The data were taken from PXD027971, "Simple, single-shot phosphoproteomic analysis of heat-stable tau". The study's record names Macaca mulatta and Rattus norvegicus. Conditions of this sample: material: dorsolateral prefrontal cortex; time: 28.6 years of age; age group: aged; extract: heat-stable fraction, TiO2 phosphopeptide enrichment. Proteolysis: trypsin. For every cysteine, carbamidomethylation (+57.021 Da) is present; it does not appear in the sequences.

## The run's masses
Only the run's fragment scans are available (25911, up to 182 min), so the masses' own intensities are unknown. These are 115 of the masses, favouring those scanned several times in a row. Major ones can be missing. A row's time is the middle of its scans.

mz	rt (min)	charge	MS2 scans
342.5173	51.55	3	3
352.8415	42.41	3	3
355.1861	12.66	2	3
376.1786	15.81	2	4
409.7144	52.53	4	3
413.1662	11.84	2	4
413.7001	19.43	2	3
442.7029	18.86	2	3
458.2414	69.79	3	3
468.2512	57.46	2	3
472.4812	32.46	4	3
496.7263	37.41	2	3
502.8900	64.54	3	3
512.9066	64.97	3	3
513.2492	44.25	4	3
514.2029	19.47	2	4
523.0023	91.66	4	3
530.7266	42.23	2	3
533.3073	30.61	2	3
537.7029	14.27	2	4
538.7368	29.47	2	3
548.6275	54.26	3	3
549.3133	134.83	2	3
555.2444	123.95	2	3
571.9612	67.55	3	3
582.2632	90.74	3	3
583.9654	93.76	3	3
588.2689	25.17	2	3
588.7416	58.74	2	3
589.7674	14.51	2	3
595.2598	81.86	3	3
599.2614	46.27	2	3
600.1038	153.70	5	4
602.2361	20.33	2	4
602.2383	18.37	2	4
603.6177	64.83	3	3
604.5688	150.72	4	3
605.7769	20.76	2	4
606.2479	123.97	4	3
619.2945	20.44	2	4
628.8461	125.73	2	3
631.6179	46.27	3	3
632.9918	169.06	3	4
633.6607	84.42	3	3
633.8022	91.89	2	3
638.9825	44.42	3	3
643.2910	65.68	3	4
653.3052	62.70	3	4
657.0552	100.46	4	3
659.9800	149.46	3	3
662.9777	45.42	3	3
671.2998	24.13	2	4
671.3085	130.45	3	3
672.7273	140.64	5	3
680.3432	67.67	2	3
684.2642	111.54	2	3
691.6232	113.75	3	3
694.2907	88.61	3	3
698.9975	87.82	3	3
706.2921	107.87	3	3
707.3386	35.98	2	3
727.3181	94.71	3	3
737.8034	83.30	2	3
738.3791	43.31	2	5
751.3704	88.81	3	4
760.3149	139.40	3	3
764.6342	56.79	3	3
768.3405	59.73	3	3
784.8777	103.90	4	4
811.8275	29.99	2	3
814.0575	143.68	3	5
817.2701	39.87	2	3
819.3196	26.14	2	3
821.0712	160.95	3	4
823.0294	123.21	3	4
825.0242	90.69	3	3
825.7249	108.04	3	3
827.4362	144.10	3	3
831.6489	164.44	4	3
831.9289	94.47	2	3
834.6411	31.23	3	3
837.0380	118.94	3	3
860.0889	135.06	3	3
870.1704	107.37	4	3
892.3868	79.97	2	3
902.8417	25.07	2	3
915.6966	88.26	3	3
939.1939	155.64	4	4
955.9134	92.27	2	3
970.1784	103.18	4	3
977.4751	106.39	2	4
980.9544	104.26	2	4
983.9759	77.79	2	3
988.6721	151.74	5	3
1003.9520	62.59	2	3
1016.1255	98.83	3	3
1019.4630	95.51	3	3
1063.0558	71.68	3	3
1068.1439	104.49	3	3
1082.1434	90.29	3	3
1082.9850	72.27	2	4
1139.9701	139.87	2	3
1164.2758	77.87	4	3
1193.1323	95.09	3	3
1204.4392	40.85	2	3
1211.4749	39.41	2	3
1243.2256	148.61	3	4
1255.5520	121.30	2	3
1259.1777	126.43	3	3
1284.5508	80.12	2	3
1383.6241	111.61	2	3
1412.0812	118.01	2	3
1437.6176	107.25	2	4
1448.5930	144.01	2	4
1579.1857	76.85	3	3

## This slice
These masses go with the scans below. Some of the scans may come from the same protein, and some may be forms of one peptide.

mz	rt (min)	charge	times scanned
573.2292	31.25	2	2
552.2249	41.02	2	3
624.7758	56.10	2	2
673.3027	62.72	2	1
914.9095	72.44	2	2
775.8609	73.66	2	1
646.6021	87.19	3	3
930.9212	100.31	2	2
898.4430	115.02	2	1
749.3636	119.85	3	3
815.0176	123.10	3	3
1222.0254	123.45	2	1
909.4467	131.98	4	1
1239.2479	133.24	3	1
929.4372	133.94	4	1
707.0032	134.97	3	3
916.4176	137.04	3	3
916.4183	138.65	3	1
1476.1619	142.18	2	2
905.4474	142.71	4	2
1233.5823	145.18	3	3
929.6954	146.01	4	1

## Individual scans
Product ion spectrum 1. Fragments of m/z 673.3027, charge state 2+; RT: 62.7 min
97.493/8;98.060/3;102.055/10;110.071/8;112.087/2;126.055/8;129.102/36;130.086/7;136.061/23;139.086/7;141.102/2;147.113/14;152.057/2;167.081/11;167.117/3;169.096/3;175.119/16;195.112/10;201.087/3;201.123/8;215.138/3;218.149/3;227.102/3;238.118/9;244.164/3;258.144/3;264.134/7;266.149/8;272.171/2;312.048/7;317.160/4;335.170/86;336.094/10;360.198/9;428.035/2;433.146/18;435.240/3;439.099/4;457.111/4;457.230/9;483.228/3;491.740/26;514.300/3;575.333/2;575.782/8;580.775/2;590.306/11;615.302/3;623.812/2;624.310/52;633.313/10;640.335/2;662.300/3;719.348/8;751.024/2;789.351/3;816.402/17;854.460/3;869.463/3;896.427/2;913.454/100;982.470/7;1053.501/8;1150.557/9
Peak annotations: y8 at 913.454, b4-H3PO4 at 335.170, p-H3PO4++ at 624.310, y9-H3PO4++ at 491.740, b4 at 433.146, y7 at 816.402, y1 at 175.119, y5 at 590.306, Imm-E at 102.055, b2 at 195.112, int. PAS(+79.97) at 336.094, y8++ at 457.230, y11-H3PO4 at 1150.557, y3 at 360.198, b3 at 266.149, y11-H3PO4++ at 575.782, y6 at 719.348, y9-H3PO4 at 982.470, a2 at 167.117, b8-H3PO4 at 789.351, int. PE at 227.102, int. PA at 169.096, y8-NH3 at 896.427, Imm-R-NH3 at 112.087, int. PA-CO at 141.102
Rank 1: PPAS(+79.97)PPEMVGQR, probability 99%
Protein: Microtubule associated protein 1A (EGK_17426, G7MX09)

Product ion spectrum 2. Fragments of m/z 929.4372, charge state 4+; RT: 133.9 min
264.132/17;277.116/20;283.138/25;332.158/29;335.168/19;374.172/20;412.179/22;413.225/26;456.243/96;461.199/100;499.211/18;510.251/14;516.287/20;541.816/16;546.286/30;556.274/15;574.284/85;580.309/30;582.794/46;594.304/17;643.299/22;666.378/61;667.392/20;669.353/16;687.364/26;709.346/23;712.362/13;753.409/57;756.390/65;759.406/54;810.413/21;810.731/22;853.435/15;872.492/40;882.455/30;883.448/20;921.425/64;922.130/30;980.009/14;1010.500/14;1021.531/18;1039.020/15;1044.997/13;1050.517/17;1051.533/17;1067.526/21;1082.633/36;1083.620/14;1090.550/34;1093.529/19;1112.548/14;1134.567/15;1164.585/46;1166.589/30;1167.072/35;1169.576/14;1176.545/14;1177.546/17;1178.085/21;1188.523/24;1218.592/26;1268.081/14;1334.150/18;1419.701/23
Peak annotations: b4 at 461.199, y4 at 456.243, b5 at 574.284, b7-H3PO4 at 756.390, y6 at 666.378, y7 at 753.409, y11++ at 582.794, y11 at 1164.585, a5 at 546.286, y22++ at 1166.589, y8 at 882.455, b3 at 332.158, b6 at 687.364, y12-NH3 at 1218.592, int. PGQ at 283.138, b11-H3PO4 at 1188.523, y14 at 1419.701, int. PGQE at 412.179, y10 at 1067.526, y23+++ at 810.413, int. FE at 277.116, int. PFE at 374.172, b10-H3PO4 at 1021.531, int. PGQES at 499.211, y10-NH3 at 1050.517, y32+++ at 1177.546, b6-H2O at 669.353, b8-H3PO4 at 853.435, b5-H2O at 556.274, y19++ at 980.009, y9 at 1010.500, y20-NH3++ at 1044.997
Rank 1: SPFEIIS(+79.97)PPAS(+79.97)PPEM(+15.99)VGQRVPSAPGQESPIPDPK, probability 99%
Protein: Microtubule associated protein 1A (EGK_17426, G7MX09)

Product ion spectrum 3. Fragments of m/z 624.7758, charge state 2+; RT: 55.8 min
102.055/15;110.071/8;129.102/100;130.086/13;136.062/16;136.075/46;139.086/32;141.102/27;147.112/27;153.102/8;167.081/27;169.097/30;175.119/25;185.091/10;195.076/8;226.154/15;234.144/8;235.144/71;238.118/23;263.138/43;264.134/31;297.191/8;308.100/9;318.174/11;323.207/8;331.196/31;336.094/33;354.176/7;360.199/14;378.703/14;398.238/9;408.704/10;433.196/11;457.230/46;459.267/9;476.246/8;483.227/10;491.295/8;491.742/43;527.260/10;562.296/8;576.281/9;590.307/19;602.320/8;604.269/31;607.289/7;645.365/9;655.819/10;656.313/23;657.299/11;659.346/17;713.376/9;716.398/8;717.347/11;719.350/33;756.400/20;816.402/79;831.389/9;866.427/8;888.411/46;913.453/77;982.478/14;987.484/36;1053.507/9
Relative to scan 1, this peptide measures about 97.05 Da lighter. Recurring here: scan 1's y1, y3, y5, y6, y7, y8 and y8++. Moved by the same mass: scan 1's b3 to 169.097 (b2 here), b4 to 336.094 (b3 here).
Peak annotations: y7 at 816.402, y8 at 913.453, y8++ at 457.230, y9-H3PO4++ at 491.742, b3 at 336.094, y6 at 719.350, b2 at 169.097, a2 at 141.102, y1 at 175.119, b3-H3PO4 at 238.118, y5 at 590.307, Imm-E at 102.055, y3 at 360.199, y9-H3PO4 at 982.478, y10-H3PO4++ at 527.260, y7++ at 408.704, y4 at 459.267, a3 at 308.100, y10-H3PO4 at 1053.507
Rank 1: PAS(+79.97)PPEMVGQR, probability 99%
Protein: Microtubule associated protein 1A (EGK_17426, G7MX09)

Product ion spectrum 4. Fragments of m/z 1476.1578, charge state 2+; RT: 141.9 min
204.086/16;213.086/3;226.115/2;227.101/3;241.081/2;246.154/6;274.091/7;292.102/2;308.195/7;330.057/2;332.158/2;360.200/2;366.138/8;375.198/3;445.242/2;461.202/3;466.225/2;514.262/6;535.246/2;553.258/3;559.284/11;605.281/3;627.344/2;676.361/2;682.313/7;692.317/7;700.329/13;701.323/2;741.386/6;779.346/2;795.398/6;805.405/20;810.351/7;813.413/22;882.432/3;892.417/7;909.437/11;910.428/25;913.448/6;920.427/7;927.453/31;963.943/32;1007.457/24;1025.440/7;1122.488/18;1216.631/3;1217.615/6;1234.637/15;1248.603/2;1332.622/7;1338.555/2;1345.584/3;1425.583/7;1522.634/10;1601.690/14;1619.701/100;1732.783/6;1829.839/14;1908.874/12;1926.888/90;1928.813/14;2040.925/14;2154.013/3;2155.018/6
Peak annotations: y15 at 1619.701, y18 at 1926.888, y18++ at 963.943, b9-H3PO4 at 927.453, y9 at 1007.457, b8-H3PO4 at 813.413, y7 at 805.405, b10 at 1122.488, b12-H3PO4 at 1234.637, y19 at 2040.925, b17 at 1829.839, y15-H2O at 1601.690, b7-H3PO4 at 700.329, y18-H2O at 1908.874, int. PSFLN at 559.284, y14 at 1522.634, y6 at 692.317, int. PPL at 308.195, y15++ at 810.351, b9 at 1025.440, y13 at 1425.583, b12 at 1332.622, y8 at 920.427, y2 at 246.154, y20 isotope at 2155.018, y16 at 1732.783, b6-H3PO4 at 553.258, y3 at 375.198, y5 at 605.281, y20 at 2154.013, b5-H3PO4 at 466.225, int. PSF at 332.158, int. PSFL at 445.242, y12 at 1338.555
Rank 1: GELS(+79.97)PSFLNPPLPPSTDDSDLSTEEAR, probability 85%; GELSPS(+79.97)FLNPPLPPSTDDSDLSTEEAR, probability 15%
These differ only in where the modification sits.
Protein: Microtubule associated protein 1A (EGK_17426, G7MX09)

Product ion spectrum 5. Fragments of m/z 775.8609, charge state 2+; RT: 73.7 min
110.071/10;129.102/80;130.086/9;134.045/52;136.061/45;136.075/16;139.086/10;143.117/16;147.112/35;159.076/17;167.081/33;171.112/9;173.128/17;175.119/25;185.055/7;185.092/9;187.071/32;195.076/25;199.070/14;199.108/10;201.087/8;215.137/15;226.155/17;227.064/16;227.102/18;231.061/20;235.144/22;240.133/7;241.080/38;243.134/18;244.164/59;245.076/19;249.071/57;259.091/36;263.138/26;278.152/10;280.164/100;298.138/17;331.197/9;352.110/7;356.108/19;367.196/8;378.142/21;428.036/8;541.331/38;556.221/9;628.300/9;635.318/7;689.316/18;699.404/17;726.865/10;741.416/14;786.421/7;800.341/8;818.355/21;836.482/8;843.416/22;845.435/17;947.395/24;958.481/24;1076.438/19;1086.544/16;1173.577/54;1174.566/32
Peak annotations: b3-H3PO4 at 280.164, y1-H2O at 129.102, y2 at 244.164, y12 at 1173.577, y5 at 541.331, y1 at 147.112, b2-H3PO4 at 167.081, y10 at 958.481, b3 at 378.142, y7 at 699.404, y2-H2O at 226.155, y11 at 1086.544, p-H3PO4++ at 726.865, y1-NH3 at 130.086, b4-H3PO4 at 367.196, y13-NH3++ at 635.318, y8 at 786.421
Rank 1: S(+79.97)PLSQGDSSAPSLPK, probability 99%
Protein: histone acetyltransferase (CREBBP, A0A5F7ZKK8)

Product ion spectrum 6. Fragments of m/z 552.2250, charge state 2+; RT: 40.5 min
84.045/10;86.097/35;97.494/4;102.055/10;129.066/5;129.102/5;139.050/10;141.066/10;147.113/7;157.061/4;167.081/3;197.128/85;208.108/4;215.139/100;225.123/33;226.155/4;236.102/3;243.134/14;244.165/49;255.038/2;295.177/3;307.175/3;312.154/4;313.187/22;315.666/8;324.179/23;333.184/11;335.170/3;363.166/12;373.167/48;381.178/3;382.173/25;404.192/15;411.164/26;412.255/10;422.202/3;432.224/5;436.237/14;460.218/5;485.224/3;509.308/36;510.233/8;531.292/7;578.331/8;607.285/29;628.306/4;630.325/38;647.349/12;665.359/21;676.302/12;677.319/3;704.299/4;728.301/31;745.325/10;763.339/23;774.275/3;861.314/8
Peak annotations: a2 at 215.139, int. PV at 197.128, y2 at 244.165, y5-H3PO4 at 509.308, Imm-L/I at 86.097, b2-H2O at 225.123, y5 at 607.285, y3 at 411.164, y7-H3PO4++ at 382.173, y7-H3PO4 at 763.339, y3-H3PO4 at 313.187, b2 at 243.134, y6-H3PO4 at 676.302, a1 at 102.055, y4-H3PO4 at 412.255, Imm-E-H2O at 84.045, y7 at 861.314, y4 at 510.233, y1 at 147.113, y1-H2O at 129.102, b3-H2O at 312.154, y2-H2O at 226.155, int. SS(+79.97) at 255.038
Rank 1: ELSS(+79.97)PVS(+79.97)PK, probability 95%
Protein: Microtubule associated protein 1A (EGK_17426, G7MX09)

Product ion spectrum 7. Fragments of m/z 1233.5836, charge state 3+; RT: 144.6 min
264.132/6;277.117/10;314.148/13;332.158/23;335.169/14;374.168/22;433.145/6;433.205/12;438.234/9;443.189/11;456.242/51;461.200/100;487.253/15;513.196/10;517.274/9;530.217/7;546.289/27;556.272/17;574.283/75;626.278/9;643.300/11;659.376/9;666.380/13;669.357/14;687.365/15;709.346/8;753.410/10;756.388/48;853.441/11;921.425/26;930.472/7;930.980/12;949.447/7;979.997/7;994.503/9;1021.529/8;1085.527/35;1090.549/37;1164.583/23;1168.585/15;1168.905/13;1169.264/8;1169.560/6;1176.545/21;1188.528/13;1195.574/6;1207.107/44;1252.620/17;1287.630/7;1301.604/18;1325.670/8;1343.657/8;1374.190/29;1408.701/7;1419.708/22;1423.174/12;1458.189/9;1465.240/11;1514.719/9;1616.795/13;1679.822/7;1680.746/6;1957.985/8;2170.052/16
Against scan 2, this peptide measures about 15.99 Da lighter. The peaks in common include that scan's b4, b5, b6, y4, y6, y7, y11 and y14.
Peak annotations: b4 at 461.200, b5 at 574.283, y4 at 456.242, b7-H3PO4 at 756.388, y23++ at 1207.107, y27-H3PO4++ at 1374.190, a5 at 546.289, b3 at 332.158, y11 at 1164.583, int. PFE at 374.168, y14 at 1419.708, b5-H2O at 556.272, b6 at 687.365, int. PFEI at 487.253, b6-H2O at 669.357, b3-H2O at 314.148, b11-H3PO4 at 1188.528, y6 at 666.380, y18++ isotope at 930.980, a4 at 433.205, y27++ at 1423.174, b4-H2O at 443.189, b8-H3PO4 at 853.441, y7 at 753.410, int. FE at 277.117, y4-H2O at 438.234, a6 at 659.376, y26-H3PO4++ at 1325.670, b10-H3PO4 at 1021.529, y18++ at 930.472, int. S(+79.97)PPA at 433.145
Rank 1: SPFEIIS(+79.97)PPAS(+79.97)PPEMVGQRVPSAPGQESPIPDPK, probability 90%
Protein: Microtubule associated protein 1A (EGK_17426, G7MX09)

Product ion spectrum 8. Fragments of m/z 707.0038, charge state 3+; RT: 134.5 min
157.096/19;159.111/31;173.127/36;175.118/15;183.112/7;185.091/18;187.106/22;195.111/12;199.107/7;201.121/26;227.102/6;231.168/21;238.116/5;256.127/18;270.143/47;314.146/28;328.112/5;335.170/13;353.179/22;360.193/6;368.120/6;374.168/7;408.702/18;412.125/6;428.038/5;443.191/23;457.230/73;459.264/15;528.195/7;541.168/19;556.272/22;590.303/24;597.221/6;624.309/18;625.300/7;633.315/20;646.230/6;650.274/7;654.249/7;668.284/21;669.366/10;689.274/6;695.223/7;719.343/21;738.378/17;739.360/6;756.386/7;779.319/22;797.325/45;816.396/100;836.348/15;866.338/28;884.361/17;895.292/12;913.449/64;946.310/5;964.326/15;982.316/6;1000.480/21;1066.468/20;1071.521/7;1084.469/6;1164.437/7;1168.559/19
Relative to scan 1, the neutral mass is about 773.40 Da heavier. The peaks in common include scan 1's y1, y3, y5, y6, y7, y8 and y8++.
Peak annotations: y7 at 816.396, y8++ at 457.230, y8 at 913.449, int. IS-CO at 173.127, b3-H3PO4 at 314.146, int. IS at 201.121, y5 at 590.303, b4-H3PO4 at 443.191, int. SPPA at 353.179, b5-H3PO4 at 556.272, y9 at 1000.480, y6 at 719.343, y12++ at 633.315, y11 at 1168.559, b4 at 541.168, int. VG at 157.096, int. PAS at 256.127, int. SP at 185.091, y12-H2O++ at 624.309, y7++ at 408.702, y4 at 459.264, y1 at 175.118, b7-H2O at 836.348, int. PP at 195.111, int. IS-H2O at 183.112, int. PFE at 374.168, b7-H3PO4 at 756.386, y10 at 1071.521, int. PE-CO at 199.107, b5 at 654.249, int. PE at 227.102, b3 at 412.125, y3 at 360.193, int. PAS-H2O at 238.116
Rank 1: S(+79.97)PFEIISPPASPPEMVGQR, probability 99%
Protein: Microtubule associated protein 1A (EGK_17426, G7MX09)

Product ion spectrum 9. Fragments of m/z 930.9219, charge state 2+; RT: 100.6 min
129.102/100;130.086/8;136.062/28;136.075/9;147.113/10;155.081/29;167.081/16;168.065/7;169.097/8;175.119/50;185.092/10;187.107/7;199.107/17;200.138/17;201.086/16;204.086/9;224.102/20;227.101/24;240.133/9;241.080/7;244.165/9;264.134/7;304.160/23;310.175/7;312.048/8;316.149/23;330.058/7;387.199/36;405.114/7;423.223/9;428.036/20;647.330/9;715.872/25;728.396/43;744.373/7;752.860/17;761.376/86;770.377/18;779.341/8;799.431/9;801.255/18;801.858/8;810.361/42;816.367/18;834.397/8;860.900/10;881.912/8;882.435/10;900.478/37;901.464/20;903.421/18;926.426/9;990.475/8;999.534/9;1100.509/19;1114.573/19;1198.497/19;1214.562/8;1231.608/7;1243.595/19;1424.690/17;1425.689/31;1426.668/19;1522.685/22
Peak annotations: y14-H3PO4++ at 761.376, y1 at 175.119, y14++ at 810.361, y3 at 387.199, b2 at 155.081, y13 at 1522.685, b3-H2O at 224.102, y10 at 1198.497, y10-H3PO4 at 1100.509, y7-H3PO4 at 816.367, y6 at 801.255, y13-H3PO4 at 1424.690, y11-H3PO4 at 1214.562, y14-NH3++ at 801.858, b9 at 834.397
Rank 1: GPSPPLNGNILSCS(+79.97)PDR, probability 70%; GPSPPLNGNILS(+79.97)CSPDR, probability 25%
These differ only in where the modification sits.
Protein: Microtubule associated protein 1A (EGK_17426, G7MX09)

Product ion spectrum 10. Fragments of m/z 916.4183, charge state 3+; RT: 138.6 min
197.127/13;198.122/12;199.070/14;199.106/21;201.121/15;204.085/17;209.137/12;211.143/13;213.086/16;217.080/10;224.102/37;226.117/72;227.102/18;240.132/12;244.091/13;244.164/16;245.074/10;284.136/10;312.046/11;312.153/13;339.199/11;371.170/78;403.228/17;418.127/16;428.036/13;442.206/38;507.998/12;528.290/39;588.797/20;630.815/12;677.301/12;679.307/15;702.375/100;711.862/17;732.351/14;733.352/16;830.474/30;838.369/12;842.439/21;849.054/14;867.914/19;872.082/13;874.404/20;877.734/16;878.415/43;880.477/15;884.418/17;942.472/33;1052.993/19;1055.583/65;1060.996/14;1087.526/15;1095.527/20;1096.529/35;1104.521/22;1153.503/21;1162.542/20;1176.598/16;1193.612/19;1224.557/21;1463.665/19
Peak annotations: y6 at 702.375, b3 at 371.170, y9 at 1055.583, y9++ at 528.290, b4 at 442.206, y7 at 830.474, y19-H3PO4++ at 1104.521, y19++ at 1153.503, y3 at 403.228, y18-H3PO4++ at 1060.996
Rank 1: SPWASDFKDFQESS(+79.97)PQKGLEVER, probability 75%; SPWASDFKDFQES(+79.97)SPQKGLEVER, probability 15%
These differ only in where the modification sits.
Protein: Microtubule associated protein 1A (EGK_17426, G7MX09)

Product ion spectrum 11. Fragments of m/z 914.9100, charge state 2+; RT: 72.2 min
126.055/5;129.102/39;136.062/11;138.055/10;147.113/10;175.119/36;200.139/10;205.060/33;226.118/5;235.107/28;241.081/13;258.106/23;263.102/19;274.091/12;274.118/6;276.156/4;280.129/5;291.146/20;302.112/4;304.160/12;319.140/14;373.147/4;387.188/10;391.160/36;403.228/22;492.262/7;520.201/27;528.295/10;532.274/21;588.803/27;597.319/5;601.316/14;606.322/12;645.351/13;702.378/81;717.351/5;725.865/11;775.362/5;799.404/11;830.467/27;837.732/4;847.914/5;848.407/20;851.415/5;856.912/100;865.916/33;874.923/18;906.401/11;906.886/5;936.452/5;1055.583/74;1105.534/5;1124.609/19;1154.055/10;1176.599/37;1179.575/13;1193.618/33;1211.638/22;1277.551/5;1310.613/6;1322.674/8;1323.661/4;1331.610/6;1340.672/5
Peak annotations: y6 at 702.378, y9 at 1055.583, y1 at 175.119, b3 at 391.160, p-H3PO4++ at 865.916, a2 at 235.107, y7 at 830.467, b4 at 520.201, int. QE at 258.106, y11-H3PO4 at 1211.638, y3 at 403.228, y4 at 532.274, y10-H3PO4 at 1124.609, b2 at 263.102, y5 at 645.351, y2 at 304.160, y11-H3PO4++ at 606.322, p-NH3++ at 906.401, y9++ at 528.295, int. PQ at 226.118, y12-H3PO4 at 1340.672, b3-H2O at 373.147
Rank 1: DFQESS(+79.97)PQKGLEVER, probability 98%
Protein: Microtubule associated protein 1A (EGK_17426, G7MX09)

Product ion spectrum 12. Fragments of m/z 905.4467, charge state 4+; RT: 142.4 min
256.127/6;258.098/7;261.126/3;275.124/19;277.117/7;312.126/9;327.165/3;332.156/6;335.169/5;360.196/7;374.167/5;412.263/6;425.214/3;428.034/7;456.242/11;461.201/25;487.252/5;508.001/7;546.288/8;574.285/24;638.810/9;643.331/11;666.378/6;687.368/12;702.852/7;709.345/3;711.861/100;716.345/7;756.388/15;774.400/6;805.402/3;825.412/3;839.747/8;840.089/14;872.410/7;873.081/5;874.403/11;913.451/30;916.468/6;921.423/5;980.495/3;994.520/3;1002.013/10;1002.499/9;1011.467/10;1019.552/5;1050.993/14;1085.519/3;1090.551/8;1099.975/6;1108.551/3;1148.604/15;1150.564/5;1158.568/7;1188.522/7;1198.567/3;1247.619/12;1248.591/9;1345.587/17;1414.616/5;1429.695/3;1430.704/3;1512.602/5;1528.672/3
Relative to scan 7, this peptide measures about 79.97 Da lighter. The peaks in common include scan 7's b3, b4, b5, b6, y4 and y6.
Peak annotations: b4 at 461.201, b5 at 574.285, b7-H2O at 756.388, b6 at 687.368, y4 at 456.242, b19-H2O++ at 1002.013, b19-NH3++ at 1002.499, a5 at 546.288, y6 at 666.378, int. PAS at 256.127, b3 at 332.156, b7 at 774.400, int. PFEI at 487.252, int. PFE at 374.167, y22++ at 1198.567, b11-H2O at 1108.551, y20++ at 1085.519
Rank 1: SPFEIISPPASPPEMVGQRVPSAPGQES(+79.97)PIPDPK, probability 65%; SPFEIISPPAS(+79.97)PPEMVGQRVPSAPGQESPIPDPK, probability 15%; anything else, probability 20%
These differ only in where the modification sits.
Protein: Microtubule associated protein 1A (EGK_17426, G7MX09)

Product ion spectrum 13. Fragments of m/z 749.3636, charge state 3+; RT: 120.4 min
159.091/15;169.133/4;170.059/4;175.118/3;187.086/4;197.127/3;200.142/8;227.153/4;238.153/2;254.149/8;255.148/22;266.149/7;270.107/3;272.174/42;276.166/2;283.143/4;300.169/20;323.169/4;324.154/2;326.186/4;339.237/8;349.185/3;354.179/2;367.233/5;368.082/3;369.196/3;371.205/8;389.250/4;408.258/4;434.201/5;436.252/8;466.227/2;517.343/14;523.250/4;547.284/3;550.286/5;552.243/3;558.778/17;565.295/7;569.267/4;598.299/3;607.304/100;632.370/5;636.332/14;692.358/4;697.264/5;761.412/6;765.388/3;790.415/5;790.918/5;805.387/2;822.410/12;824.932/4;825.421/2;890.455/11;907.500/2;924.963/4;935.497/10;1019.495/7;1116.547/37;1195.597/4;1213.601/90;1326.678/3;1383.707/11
Peak annotations: y10++ at 607.304, y10 at 1213.601, a2 at 272.174, y9 at 1116.547, b2 at 300.169, y9++ at 558.778, Imm-W at 159.091, y4 at 517.343, b8-H3PO4 at 822.410, y12 at 1383.707, y7 at 890.455, b9-H3PO4 at 935.497, int. PVG at 254.149, b3 at 371.205, y8 at 1019.495, y6 at 761.412, y14++ isotope at 790.918, int. PVGL at 367.233, int. PPEEED at 697.264, y14++ at 790.415, y5 at 632.370, y12++ at 692.358, y10-H2O at 1195.597, y17-H3PO4++ at 924.963, y3 at 389.250, b5-H3PO4 at 569.267, y15-H3PO4++ at 824.932, int. PV-CO at 169.133, y1 at 175.118, int. PV at 197.127, int. AES(+79.97) at 368.082, y11 at 1326.678, y10-H2O++ at 598.299, b7-H3PO4 at 765.388, int. PPE at 324.154, y2 at 276.166
Rank 1: WLAES(+79.97)PVGLPPEEEDKLTR, probability 99%
Protein: Microtubule associated protein 1A (EGK_17426, G7MX09)

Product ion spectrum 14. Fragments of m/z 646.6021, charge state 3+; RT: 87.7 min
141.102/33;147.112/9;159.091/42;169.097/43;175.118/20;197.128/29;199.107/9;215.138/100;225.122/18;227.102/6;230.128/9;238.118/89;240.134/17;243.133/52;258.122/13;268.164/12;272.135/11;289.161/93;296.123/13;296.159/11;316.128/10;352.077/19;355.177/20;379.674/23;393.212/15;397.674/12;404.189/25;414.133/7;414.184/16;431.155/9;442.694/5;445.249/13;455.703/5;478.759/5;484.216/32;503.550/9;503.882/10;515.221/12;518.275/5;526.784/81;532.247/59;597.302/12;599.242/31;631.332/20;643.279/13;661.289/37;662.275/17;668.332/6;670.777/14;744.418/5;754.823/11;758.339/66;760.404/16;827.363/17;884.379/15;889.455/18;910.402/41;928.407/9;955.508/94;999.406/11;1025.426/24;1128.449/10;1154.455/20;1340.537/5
Peak annotations: a2 at 215.138, y2 at 289.161, y6 at 758.339, y4 at 532.247, b2 at 243.133, int. AP at 169.097, Imm-W at 159.091, y5 at 661.289, int. AP-CO at 141.102, int. PAWE at 484.216, int. PAWED at 599.242, y3 at 404.189, y6++ at 379.674, int. PAW at 355.177, y1 at 175.118, b2-H2O at 225.122, y7-H3PO4 at 827.363, int. APA at 240.134, y7-H3PO4++ at 414.184, b4-H2O at 393.212, int. AW at 258.122, y5-H2O at 643.279, y4-NH3 at 515.221, y2-NH3 at 272.135, b3-H2O at 296.159, int. WE at 316.128, y8-H3PO4 at 928.407, int. PE-CO at 199.107, int. AW-CO at 230.128, int. WED at 431.155, int. PE at 227.102, b6 at 668.332
Rank 1: ELAPAWEDTS(+79.97)PEQDNR, probability 98%
Protein: Microtubule associated protein 1A (EGK_17426, G7MX09)

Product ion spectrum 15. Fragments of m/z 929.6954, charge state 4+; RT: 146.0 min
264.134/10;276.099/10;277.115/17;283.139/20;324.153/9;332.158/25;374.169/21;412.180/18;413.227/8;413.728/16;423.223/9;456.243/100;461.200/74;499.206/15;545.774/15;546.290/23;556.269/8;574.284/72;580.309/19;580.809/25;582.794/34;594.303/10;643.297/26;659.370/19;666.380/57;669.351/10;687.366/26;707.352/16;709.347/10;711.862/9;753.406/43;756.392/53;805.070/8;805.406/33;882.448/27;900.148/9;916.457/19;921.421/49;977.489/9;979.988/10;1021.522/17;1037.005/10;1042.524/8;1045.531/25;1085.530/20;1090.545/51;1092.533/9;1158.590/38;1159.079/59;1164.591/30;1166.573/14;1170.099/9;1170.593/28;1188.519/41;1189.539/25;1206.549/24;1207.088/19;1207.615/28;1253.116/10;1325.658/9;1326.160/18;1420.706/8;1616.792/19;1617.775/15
Peak annotations: y4 at 456.243, b4 at 461.200, b5 at 574.284, y6 at 666.380, b7-H3PO4 at 756.392, y7 at 753.406, b11-H3PO4 at 1188.519, y11++ at 582.794, y11 at 1164.591, y8 at 882.448, b6 at 687.366, b3 at 332.158, a5 at 546.290, int. PFE at 374.169, int. PGQ at 283.139, a6 at 659.370, int. PGQE at 412.180, b10-H3PO4 at 1021.522, int. FE at 277.115, y22++ at 1166.573, b6-H2O at 669.351, int. PPE at 324.153, int. PIPD at 423.223, b5-H2O at 556.269
Rank 1: SPFEIIS(+79.97)PPAS(+79.97)PPEM(+15.99)VGQRVPSAPGQESPIPDPK via the M+1 peak, probability 80%; anything else, probability 20%
Protein: Microtubule associated protein 1A (EGK_17426, G7MX09), if the peptide is right

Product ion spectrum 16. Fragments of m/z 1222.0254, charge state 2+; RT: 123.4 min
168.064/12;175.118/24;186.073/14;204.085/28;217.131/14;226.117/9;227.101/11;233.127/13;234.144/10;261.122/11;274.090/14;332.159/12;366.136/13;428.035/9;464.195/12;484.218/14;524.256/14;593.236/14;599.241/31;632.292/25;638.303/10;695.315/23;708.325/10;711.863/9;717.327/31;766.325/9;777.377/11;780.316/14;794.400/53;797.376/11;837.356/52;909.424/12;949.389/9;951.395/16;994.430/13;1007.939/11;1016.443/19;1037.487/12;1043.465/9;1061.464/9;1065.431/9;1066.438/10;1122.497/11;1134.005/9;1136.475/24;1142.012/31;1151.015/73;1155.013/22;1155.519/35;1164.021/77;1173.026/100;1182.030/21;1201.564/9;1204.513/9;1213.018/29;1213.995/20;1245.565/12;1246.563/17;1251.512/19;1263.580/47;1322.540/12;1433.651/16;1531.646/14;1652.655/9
Against scan 14, the neutral mass is about 505.25 Da heavier. The peaks in common include scan 14's y1. Shifted by that mass, divided by the ion's charge: scan 14's y2 to 794.400 (y5 here), y3 to 909.424 (y6 here), y4 to 1037.487 (y7 here), y6 to 1263.580 (y9 here), y6++ to 632.292 (y9++ here).
Peak annotations: p-H3PO4++ at 1173.026, y5 at 794.400, y9 at 1263.580, y11-H3PO4++ at 717.327, int. PAWED at 599.241, p-H2O++ at 1213.018, y9++ at 632.292, y1 at 175.118, y16-H3PO4++ at 1016.443, y9-NH3 at 1246.563, y11-H3PO4 at 1433.651, b16-H2O++ at 951.395, int. PAWE at 484.218, y3 at 524.256, y6 at 909.424, y7 at 1037.487, y9-H2O at 1245.565, b7 at 797.376, y5-NH3 at 777.377, y16++ at 1065.431, y11++ at 766.325
Rank 1: ELAPAWEDTS(+79.97)PEQDNRYWR, probability 98%
Protein: Microtubule associated protein 1A (EGK_17426, G7MX09)

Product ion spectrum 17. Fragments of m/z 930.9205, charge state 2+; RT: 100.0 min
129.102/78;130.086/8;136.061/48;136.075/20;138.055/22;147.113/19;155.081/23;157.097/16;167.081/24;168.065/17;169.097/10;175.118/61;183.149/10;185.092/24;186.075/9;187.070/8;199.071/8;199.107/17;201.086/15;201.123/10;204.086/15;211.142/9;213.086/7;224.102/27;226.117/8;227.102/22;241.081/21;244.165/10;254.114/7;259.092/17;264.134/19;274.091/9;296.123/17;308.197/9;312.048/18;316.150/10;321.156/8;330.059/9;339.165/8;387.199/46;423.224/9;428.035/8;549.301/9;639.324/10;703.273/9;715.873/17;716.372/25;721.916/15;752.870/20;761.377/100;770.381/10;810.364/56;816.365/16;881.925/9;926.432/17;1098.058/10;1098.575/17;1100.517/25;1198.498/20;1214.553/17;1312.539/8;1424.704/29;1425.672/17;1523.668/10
Peak annotations: y14-H3PO4++ at 761.377, y1 at 175.118, y14++ at 810.364, y3 at 387.199, y13-H3PO4 at 1424.704, b3-H2O at 224.102, y10-H3PO4 at 1100.517, b2 at 155.081, y10 at 1198.498, y11-H3PO4 at 1214.553, y7-H3PO4 at 816.365, p-H3PO4++ at 881.925, b6 at 549.301, int. PPL at 308.197, b4 at 339.165, b4-H2O at 321.156, y11 at 1312.539
Rank 1: GPSPPLNGNILSCS(+79.97)PDR, probability 60%; GPSPPLNGNILS(+79.97)CSPDR, probability 40%
These differ only in where the modification sits.
Protein: Microtubule associated protein 1A (EGK_17426, G7MX09)

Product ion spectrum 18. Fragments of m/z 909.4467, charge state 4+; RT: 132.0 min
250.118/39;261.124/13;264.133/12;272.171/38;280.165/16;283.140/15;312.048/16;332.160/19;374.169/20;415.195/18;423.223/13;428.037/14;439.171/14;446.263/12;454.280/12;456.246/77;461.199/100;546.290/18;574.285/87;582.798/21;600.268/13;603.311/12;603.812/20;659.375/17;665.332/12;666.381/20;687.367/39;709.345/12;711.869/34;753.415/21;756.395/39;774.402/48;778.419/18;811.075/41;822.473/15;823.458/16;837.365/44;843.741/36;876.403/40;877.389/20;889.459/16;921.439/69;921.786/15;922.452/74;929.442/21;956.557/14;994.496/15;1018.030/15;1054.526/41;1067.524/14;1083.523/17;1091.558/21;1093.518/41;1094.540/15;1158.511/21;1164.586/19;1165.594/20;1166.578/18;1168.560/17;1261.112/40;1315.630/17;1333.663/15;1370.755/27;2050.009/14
Compared with scan 2, this peptide measures about 79.96 Da lighter. The peaks in common include that scan's b6, y4, y6, y7, y10, y11, y11++ and y22++.
Peak annotations: b4 at 461.199, b5 at 574.285, y4 at 456.246, b7 at 774.402, b7-H2O at 756.395, b6 at 687.367, y11++ at 582.798, y7 at 753.415, int. PFE at 374.169, y6 at 666.381, y11 isotope at 1165.594, y11 at 1164.586, b3 at 332.160, a5 at 546.290, y22++ at 1166.578, a6 at 659.375, int. PGQ at 283.140, y26-H3PO4++ at 1333.663, y10 at 1067.524, int. PIPD at 423.223
Rank 1: SPFEIISPPAS(+79.97)PPEM(+15.99)VGQRVPSAPGQESPIPDPK, probability 85%; anything else, probability 15%
Protein: Microtubule associated protein 1A (EGK_17426, G7MX09)

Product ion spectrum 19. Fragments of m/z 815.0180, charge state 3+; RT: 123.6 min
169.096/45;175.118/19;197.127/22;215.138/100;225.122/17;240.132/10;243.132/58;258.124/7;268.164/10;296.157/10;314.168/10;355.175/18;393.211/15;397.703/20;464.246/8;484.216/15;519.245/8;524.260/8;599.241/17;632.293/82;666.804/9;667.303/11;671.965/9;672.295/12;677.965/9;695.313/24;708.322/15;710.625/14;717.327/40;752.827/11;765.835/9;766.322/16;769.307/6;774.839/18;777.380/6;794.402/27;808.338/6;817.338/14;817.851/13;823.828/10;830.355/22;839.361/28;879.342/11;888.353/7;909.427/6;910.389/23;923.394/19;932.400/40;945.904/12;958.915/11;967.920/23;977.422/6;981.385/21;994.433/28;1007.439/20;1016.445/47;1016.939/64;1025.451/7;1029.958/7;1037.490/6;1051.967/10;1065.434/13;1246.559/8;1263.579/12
The same neutral mass as scan 16, at another charge and at about the same time. Shared peaks include that scan's y3, y5, y6, y7, y9, y9++, y11++ and y16++.
Peak annotations: a2 at 215.138, y9++ at 632.293, y16-H3PO4++ isotope at 1016.939, b2 at 243.132, y16-H3PO4++ at 1016.445, int. AP at 169.096, y14-H3PO4++ at 932.400, y11-H3PO4++ at 717.327, y13-H3PO4++ at 839.361, y5 at 794.402, y15-H3PO4++ at 967.920, y14++ at 981.385, y5++ at 397.703, y1 at 175.118, y12-H3PO4++ at 774.839, int. PAW at 355.175, int. PAWED at 599.241, b2-H2O at 225.122, y11++ at 766.322, b4-H2O at 393.211, int. PAWE at 484.216, y16+++ at 710.625, y16++ at 1065.434, y9 at 1263.579, y13-H2O++ at 879.342, y10-H3PO4++ isotope at 667.303, int. APA at 240.132, b3 at 314.168, y12++ at 823.828, y17-H3PO4++ at 1051.967, b3-H2O at 296.157, y10-H3PO4++ at 666.804, b5-H2O at 464.246, y9-NH3 at 1246.559, y3 at 524.260, y7++ at 519.245, int. AW at 258.124, y13++ at 888.353, y6 at 909.427, y5-NH3 at 777.380, y7 at 1037.490
Rank 1: ELAPAWEDTS(+79.97)PEQDNRYWR, probability 98%
Protein: Microtubule associated protein 1A (EGK_17426, G7MX09)

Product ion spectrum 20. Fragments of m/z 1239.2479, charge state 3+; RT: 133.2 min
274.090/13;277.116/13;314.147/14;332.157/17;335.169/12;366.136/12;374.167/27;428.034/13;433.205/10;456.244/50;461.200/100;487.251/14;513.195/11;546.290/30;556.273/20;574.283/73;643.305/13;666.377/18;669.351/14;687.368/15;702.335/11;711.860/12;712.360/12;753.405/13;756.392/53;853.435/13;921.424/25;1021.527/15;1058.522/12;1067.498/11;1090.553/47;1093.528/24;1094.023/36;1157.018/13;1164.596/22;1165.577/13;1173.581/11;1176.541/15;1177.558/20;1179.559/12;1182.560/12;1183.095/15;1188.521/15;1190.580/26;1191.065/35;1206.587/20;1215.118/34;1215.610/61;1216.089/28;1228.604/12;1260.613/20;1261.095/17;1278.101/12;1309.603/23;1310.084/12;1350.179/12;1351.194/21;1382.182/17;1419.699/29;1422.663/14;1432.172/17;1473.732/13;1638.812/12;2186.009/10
Peak annotations: b4 at 461.200, b5 at 574.283, y23++ isotope at 1215.610, b7-H3PO4 at 756.392, y4 at 456.244, y23++ at 1215.118, a5 at 546.290, y14 at 1419.699, int. PFE at 374.167, y11 at 1164.596, y23-NH3++ at 1206.587, b5-H2O at 556.273, y6 at 666.377, b3 at 332.157, y27-H3PO4++ at 1382.182, b11-H3PO4 at 1188.521, b6 at 687.368, b10-H3PO4 at 1021.527, y23-CH4SO++ at 1183.095, b3-H2O at 314.147, y27-NH3++ at 1422.663, int. PFEI at 487.251, b6-H2O at 669.351, y7 at 753.405, b8-H3PO4 at 853.435, int. FE at 277.116, a4 at 433.205
Rank 1: SPFEIIS(+79.97)PPAS(+79.97)PPEM(+15.99)VGQRVPSAPGQESPIPDPK via the M+1 peak, probability 90%
Protein: Microtubule associated protein 1A (EGK_17426, G7MX09)

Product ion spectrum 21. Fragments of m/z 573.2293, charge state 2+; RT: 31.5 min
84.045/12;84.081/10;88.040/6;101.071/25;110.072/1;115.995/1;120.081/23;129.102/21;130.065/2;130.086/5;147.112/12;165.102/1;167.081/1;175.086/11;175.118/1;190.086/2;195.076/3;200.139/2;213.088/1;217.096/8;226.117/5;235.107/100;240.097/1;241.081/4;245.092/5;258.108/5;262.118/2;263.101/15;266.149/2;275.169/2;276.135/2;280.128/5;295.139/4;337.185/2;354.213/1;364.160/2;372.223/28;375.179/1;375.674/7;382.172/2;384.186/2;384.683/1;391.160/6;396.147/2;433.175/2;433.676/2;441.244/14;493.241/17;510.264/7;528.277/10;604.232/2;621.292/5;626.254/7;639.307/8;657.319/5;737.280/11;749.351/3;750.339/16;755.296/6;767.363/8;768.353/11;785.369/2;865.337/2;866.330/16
Compared with scan 11, the neutral mass is about 683.36 Da lighter. Shared peaks include scan 11's b2 and b3. Shifted by that mass: scan 11's y9 to 372.223 (y3 here).
Peak annotations: a2 at 235.107, y3 at 372.223, Imm-Q at 101.071, Imm-F at 120.081, y1-H2O at 129.102, y7-NH3 at 866.330, b2 at 263.101, y4-H3PO4 at 441.244, y1 at 147.112, Imm-E-H2O at 84.045, y6-H2O at 737.280, y5-H3PO4 at 528.277, Imm-K-NH3 at 84.081, y5 at 626.254, a1 at 88.040, b3 at 391.160, y6 at 755.296, int. PQ at 226.117, y1-NH3 at 130.086, y6-H3PO4 at 657.319, b2-H2O at 245.092, int. QE at 258.108, y7-H2O at 865.337, int. FQ at 276.135, y2 at 275.169, y7-H3PO4 at 785.369, y7-H2O++ at 433.175, y3-H2O at 354.213, int. QE-H2O at 240.097
Rank 1: DFQESS(+79.97)PQK, probability 95%
Protein: Microtubule associated protein 1A (EGK_17426, G7MX09)

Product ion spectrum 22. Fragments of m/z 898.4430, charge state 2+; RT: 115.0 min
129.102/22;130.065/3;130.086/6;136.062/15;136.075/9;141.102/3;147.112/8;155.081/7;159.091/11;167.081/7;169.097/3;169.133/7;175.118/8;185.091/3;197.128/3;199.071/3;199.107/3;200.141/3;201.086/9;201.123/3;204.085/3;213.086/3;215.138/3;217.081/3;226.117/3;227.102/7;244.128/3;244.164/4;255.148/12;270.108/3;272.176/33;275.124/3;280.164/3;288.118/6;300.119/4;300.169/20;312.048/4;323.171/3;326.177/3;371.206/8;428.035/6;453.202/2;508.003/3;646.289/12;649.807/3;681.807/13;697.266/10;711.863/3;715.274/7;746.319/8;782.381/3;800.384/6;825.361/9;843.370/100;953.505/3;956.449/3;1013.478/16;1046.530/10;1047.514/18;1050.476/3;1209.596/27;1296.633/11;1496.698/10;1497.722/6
Peak annotations: y7 at 843.370, a2 at 272.176, y11 at 1209.596, y1-H2O at 129.102, b2 at 300.169, y9 at 1013.478, y12 at 1296.633, Imm-W at 159.091, y14 at 1496.698, int. PPEEED at 697.266, y7-H2O at 825.361, int. AE at 201.086, y1 at 147.112, y6 at 746.319, b3 at 371.206, int. PV-CO at 169.133, int. SP-H2O at 167.081, int. PE at 227.102, y1-NH3 at 130.086, int. AES at 288.118, int. PV at 197.128, y8 at 956.449, b9 at 953.505, int. ES at 217.081, int. SP at 185.091, int. AES-H2O at 270.108, int. PE-CO at 199.107, y2-H2O at 244.128, int. ES-H2O at 199.071
Rank 1: WLAESPVGLPPEEEDK, probability 99%
Protein: Microtubule associated protein 1A (EGK_17426, G7MX09)

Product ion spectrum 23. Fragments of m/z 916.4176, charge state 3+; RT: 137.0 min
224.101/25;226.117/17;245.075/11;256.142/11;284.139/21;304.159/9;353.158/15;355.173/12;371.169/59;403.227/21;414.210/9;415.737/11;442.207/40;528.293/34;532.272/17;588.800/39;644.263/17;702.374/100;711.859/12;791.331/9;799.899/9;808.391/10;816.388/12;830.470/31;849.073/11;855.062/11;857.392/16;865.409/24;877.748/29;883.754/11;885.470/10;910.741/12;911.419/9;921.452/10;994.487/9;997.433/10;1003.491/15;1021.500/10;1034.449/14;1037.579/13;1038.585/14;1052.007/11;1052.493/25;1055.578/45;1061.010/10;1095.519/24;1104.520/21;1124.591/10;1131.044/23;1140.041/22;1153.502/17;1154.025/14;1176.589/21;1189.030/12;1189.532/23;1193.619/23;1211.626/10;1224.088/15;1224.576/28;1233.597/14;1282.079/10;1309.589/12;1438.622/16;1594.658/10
Compared with scan 11, this peptide measures about 918.43 Da heavier. Shared peaks include that scan's y2, y3, y4, y6, y7, y9 and y9++. Moved by the same mass: scan 11's b3 to 1309.589 (b11 here), b4 to 1438.622 (b12 here).
Peak annotations: y6 at 702.374, b3 at 371.169, y9 at 1055.578, b4 at 442.207, y9++ at 528.293, y7 at 830.470, y17++ at 1052.493, y20++ isotope at 1189.532, y20-H3PO4++ at 1140.041, y3 at 403.227, y19-H3PO4++ at 1104.520, int. PW at 284.139, y4 at 532.272, y19++ at 1153.502, b6 at 644.263, int. PQ at 226.117, y14++ at 857.392, b12 at 1438.622, y17-H3PO4++ at 1003.491, b3-H2O at 353.158, b9 at 1034.449, y9-H2O isotope at 1038.585, y9-H2O at 1037.579, y20++ at 1189.030, int. PWA at 355.173, p-NH3+++ at 910.741, b11 at 1309.589, int. PW-CO at 256.142, y7++ at 415.737, p-H3PO4+++ at 883.754, y10-H3PO4 at 1124.591, y21++ at 1282.079, b14-H3PO4 at 1594.658, y11-H3PO4 at 1211.626, y18-H3PO4++ at 1061.010, b7 at 791.331, y2 at 304.159, a4 at 414.210
Rank 1: SPWASDFKDFQESS(+79.97)PQKGLEVER, probability 95%
Protein: Microtubule associated protein 1A (EGK_17426, G7MX09)

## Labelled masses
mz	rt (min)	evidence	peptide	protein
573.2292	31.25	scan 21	DFQESS(+79.97)PQK	Microtubule associated protein 1A (G7MX09)
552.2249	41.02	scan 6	ELSS(+79.97)PVS(+79.97)PK	Microtubule associated protein 1A (G7MX09)
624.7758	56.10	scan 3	PAS(+79.97)PPEMVGQR	Microtubule associated protein 1A (G7MX09)
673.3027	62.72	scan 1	PPAS(+79.97)PPEMVGQR	Microtubule associated protein 1A (G7MX09)
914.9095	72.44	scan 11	DFQESS(+79.97)PQKGLEVER	Microtubule associated protein 1A (G7MX09)
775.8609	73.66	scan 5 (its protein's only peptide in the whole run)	S(+79.97)PLSQGDSSAPSLPK	CREBBP (rests on one peptide)
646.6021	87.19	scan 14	ELAPAWEDTS(+79.97)PEQDNR	Microtubule associated protein 1A (G7MX09)
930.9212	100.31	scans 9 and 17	GPSPPLNGNILSCS(+79.97)PDR (site uncertain)	Microtubule associated protein 1A (G7MX09)
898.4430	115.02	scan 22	WLAESPVGLPPEEEDK	Microtubule associated protein 1A (G7MX09)
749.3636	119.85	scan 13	WLAES(+79.97)PVGLPPEEEDKLTR	Microtubule associated protein 1A (G7MX09)
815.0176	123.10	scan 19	ELAPAWEDTS(+79.97)PEQDNRYWR	Microtubule associated protein 1A (G7MX09)
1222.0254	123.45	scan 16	ELAPAWEDTS(+79.97)PEQDNRYWR	Microtubule associated protein 1A (G7MX09)
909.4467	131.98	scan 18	SPFEIISPPAS(+79.97)PPEM(+15.99)VGQRVPSAPGQESPIPDPK	Microtubule associated protein 1A (G7MX09)
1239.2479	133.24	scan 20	SPFEIIS(+79.97)PPAS(+79.97)PPEM(+15.99)VGQRVPSAPGQESPIPDPK via the M+1 peak	Microtubule associated protein 1A (G7MX09)
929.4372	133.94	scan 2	SPFEIIS(+79.97)PPAS(+79.97)PPEM(+15.99)VGQRVPSAPGQESPIPDPK	Microtubule associated protein 1A (G7MX09)
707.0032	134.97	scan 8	S(+79.97)PFEIISPPASPPEMVGQR	Microtubule associated protein 1A (G7MX09)
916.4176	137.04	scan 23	SPWASDFKDFQESS(+79.97)PQKGLEVER	Microtubule associated protein 1A (G7MX09)
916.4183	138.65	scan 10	SPWASDFKDFQESS(+79.97)PQKGLEVER (site uncertain)	Microtubule associated protein 1A (G7MX09)
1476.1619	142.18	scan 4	GELS(+79.97)PSFLNPPLPPSTDDSDLSTEEAR (site uncertain)	Microtubule associated protein 1A (G7MX09)
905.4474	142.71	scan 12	SPFEIISPPASPPEMVGQRVPSAPGQES(+79.97)PIPDPK (site uncertain)	Microtubule associated protein 1A (G7MX09)
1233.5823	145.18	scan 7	SPFEIIS(+79.97)PPAS(+79.97)PPEMVGQRVPSAPGQESPIPDPK	Microtubule associated protein 1A (G7MX09)
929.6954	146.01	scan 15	SPFEIIS(+79.97)PPAS(+79.97)PPEM(+15.99)VGQRVPSAPGQESPIPDPK via the M+1 peak (uncertain)	Microtubule associated protein 1A (G7MX09), if the peptide is right

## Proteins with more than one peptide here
- Scans 1, 2, 3, 4, 6, 7, 8, 9, 10, 11, 12, 13, 14, 16, 17, 18, 19, 20, 21, 22 and 23: 14 peptides of Microtubule associated protein 1A (EGK_17426, G7MX09). These scans cover residues 1947-1965, 2030-2105, 2297-2305, 2353-2369 and 2727-2753 of its 2992 residues. Scan 15 may belong here too.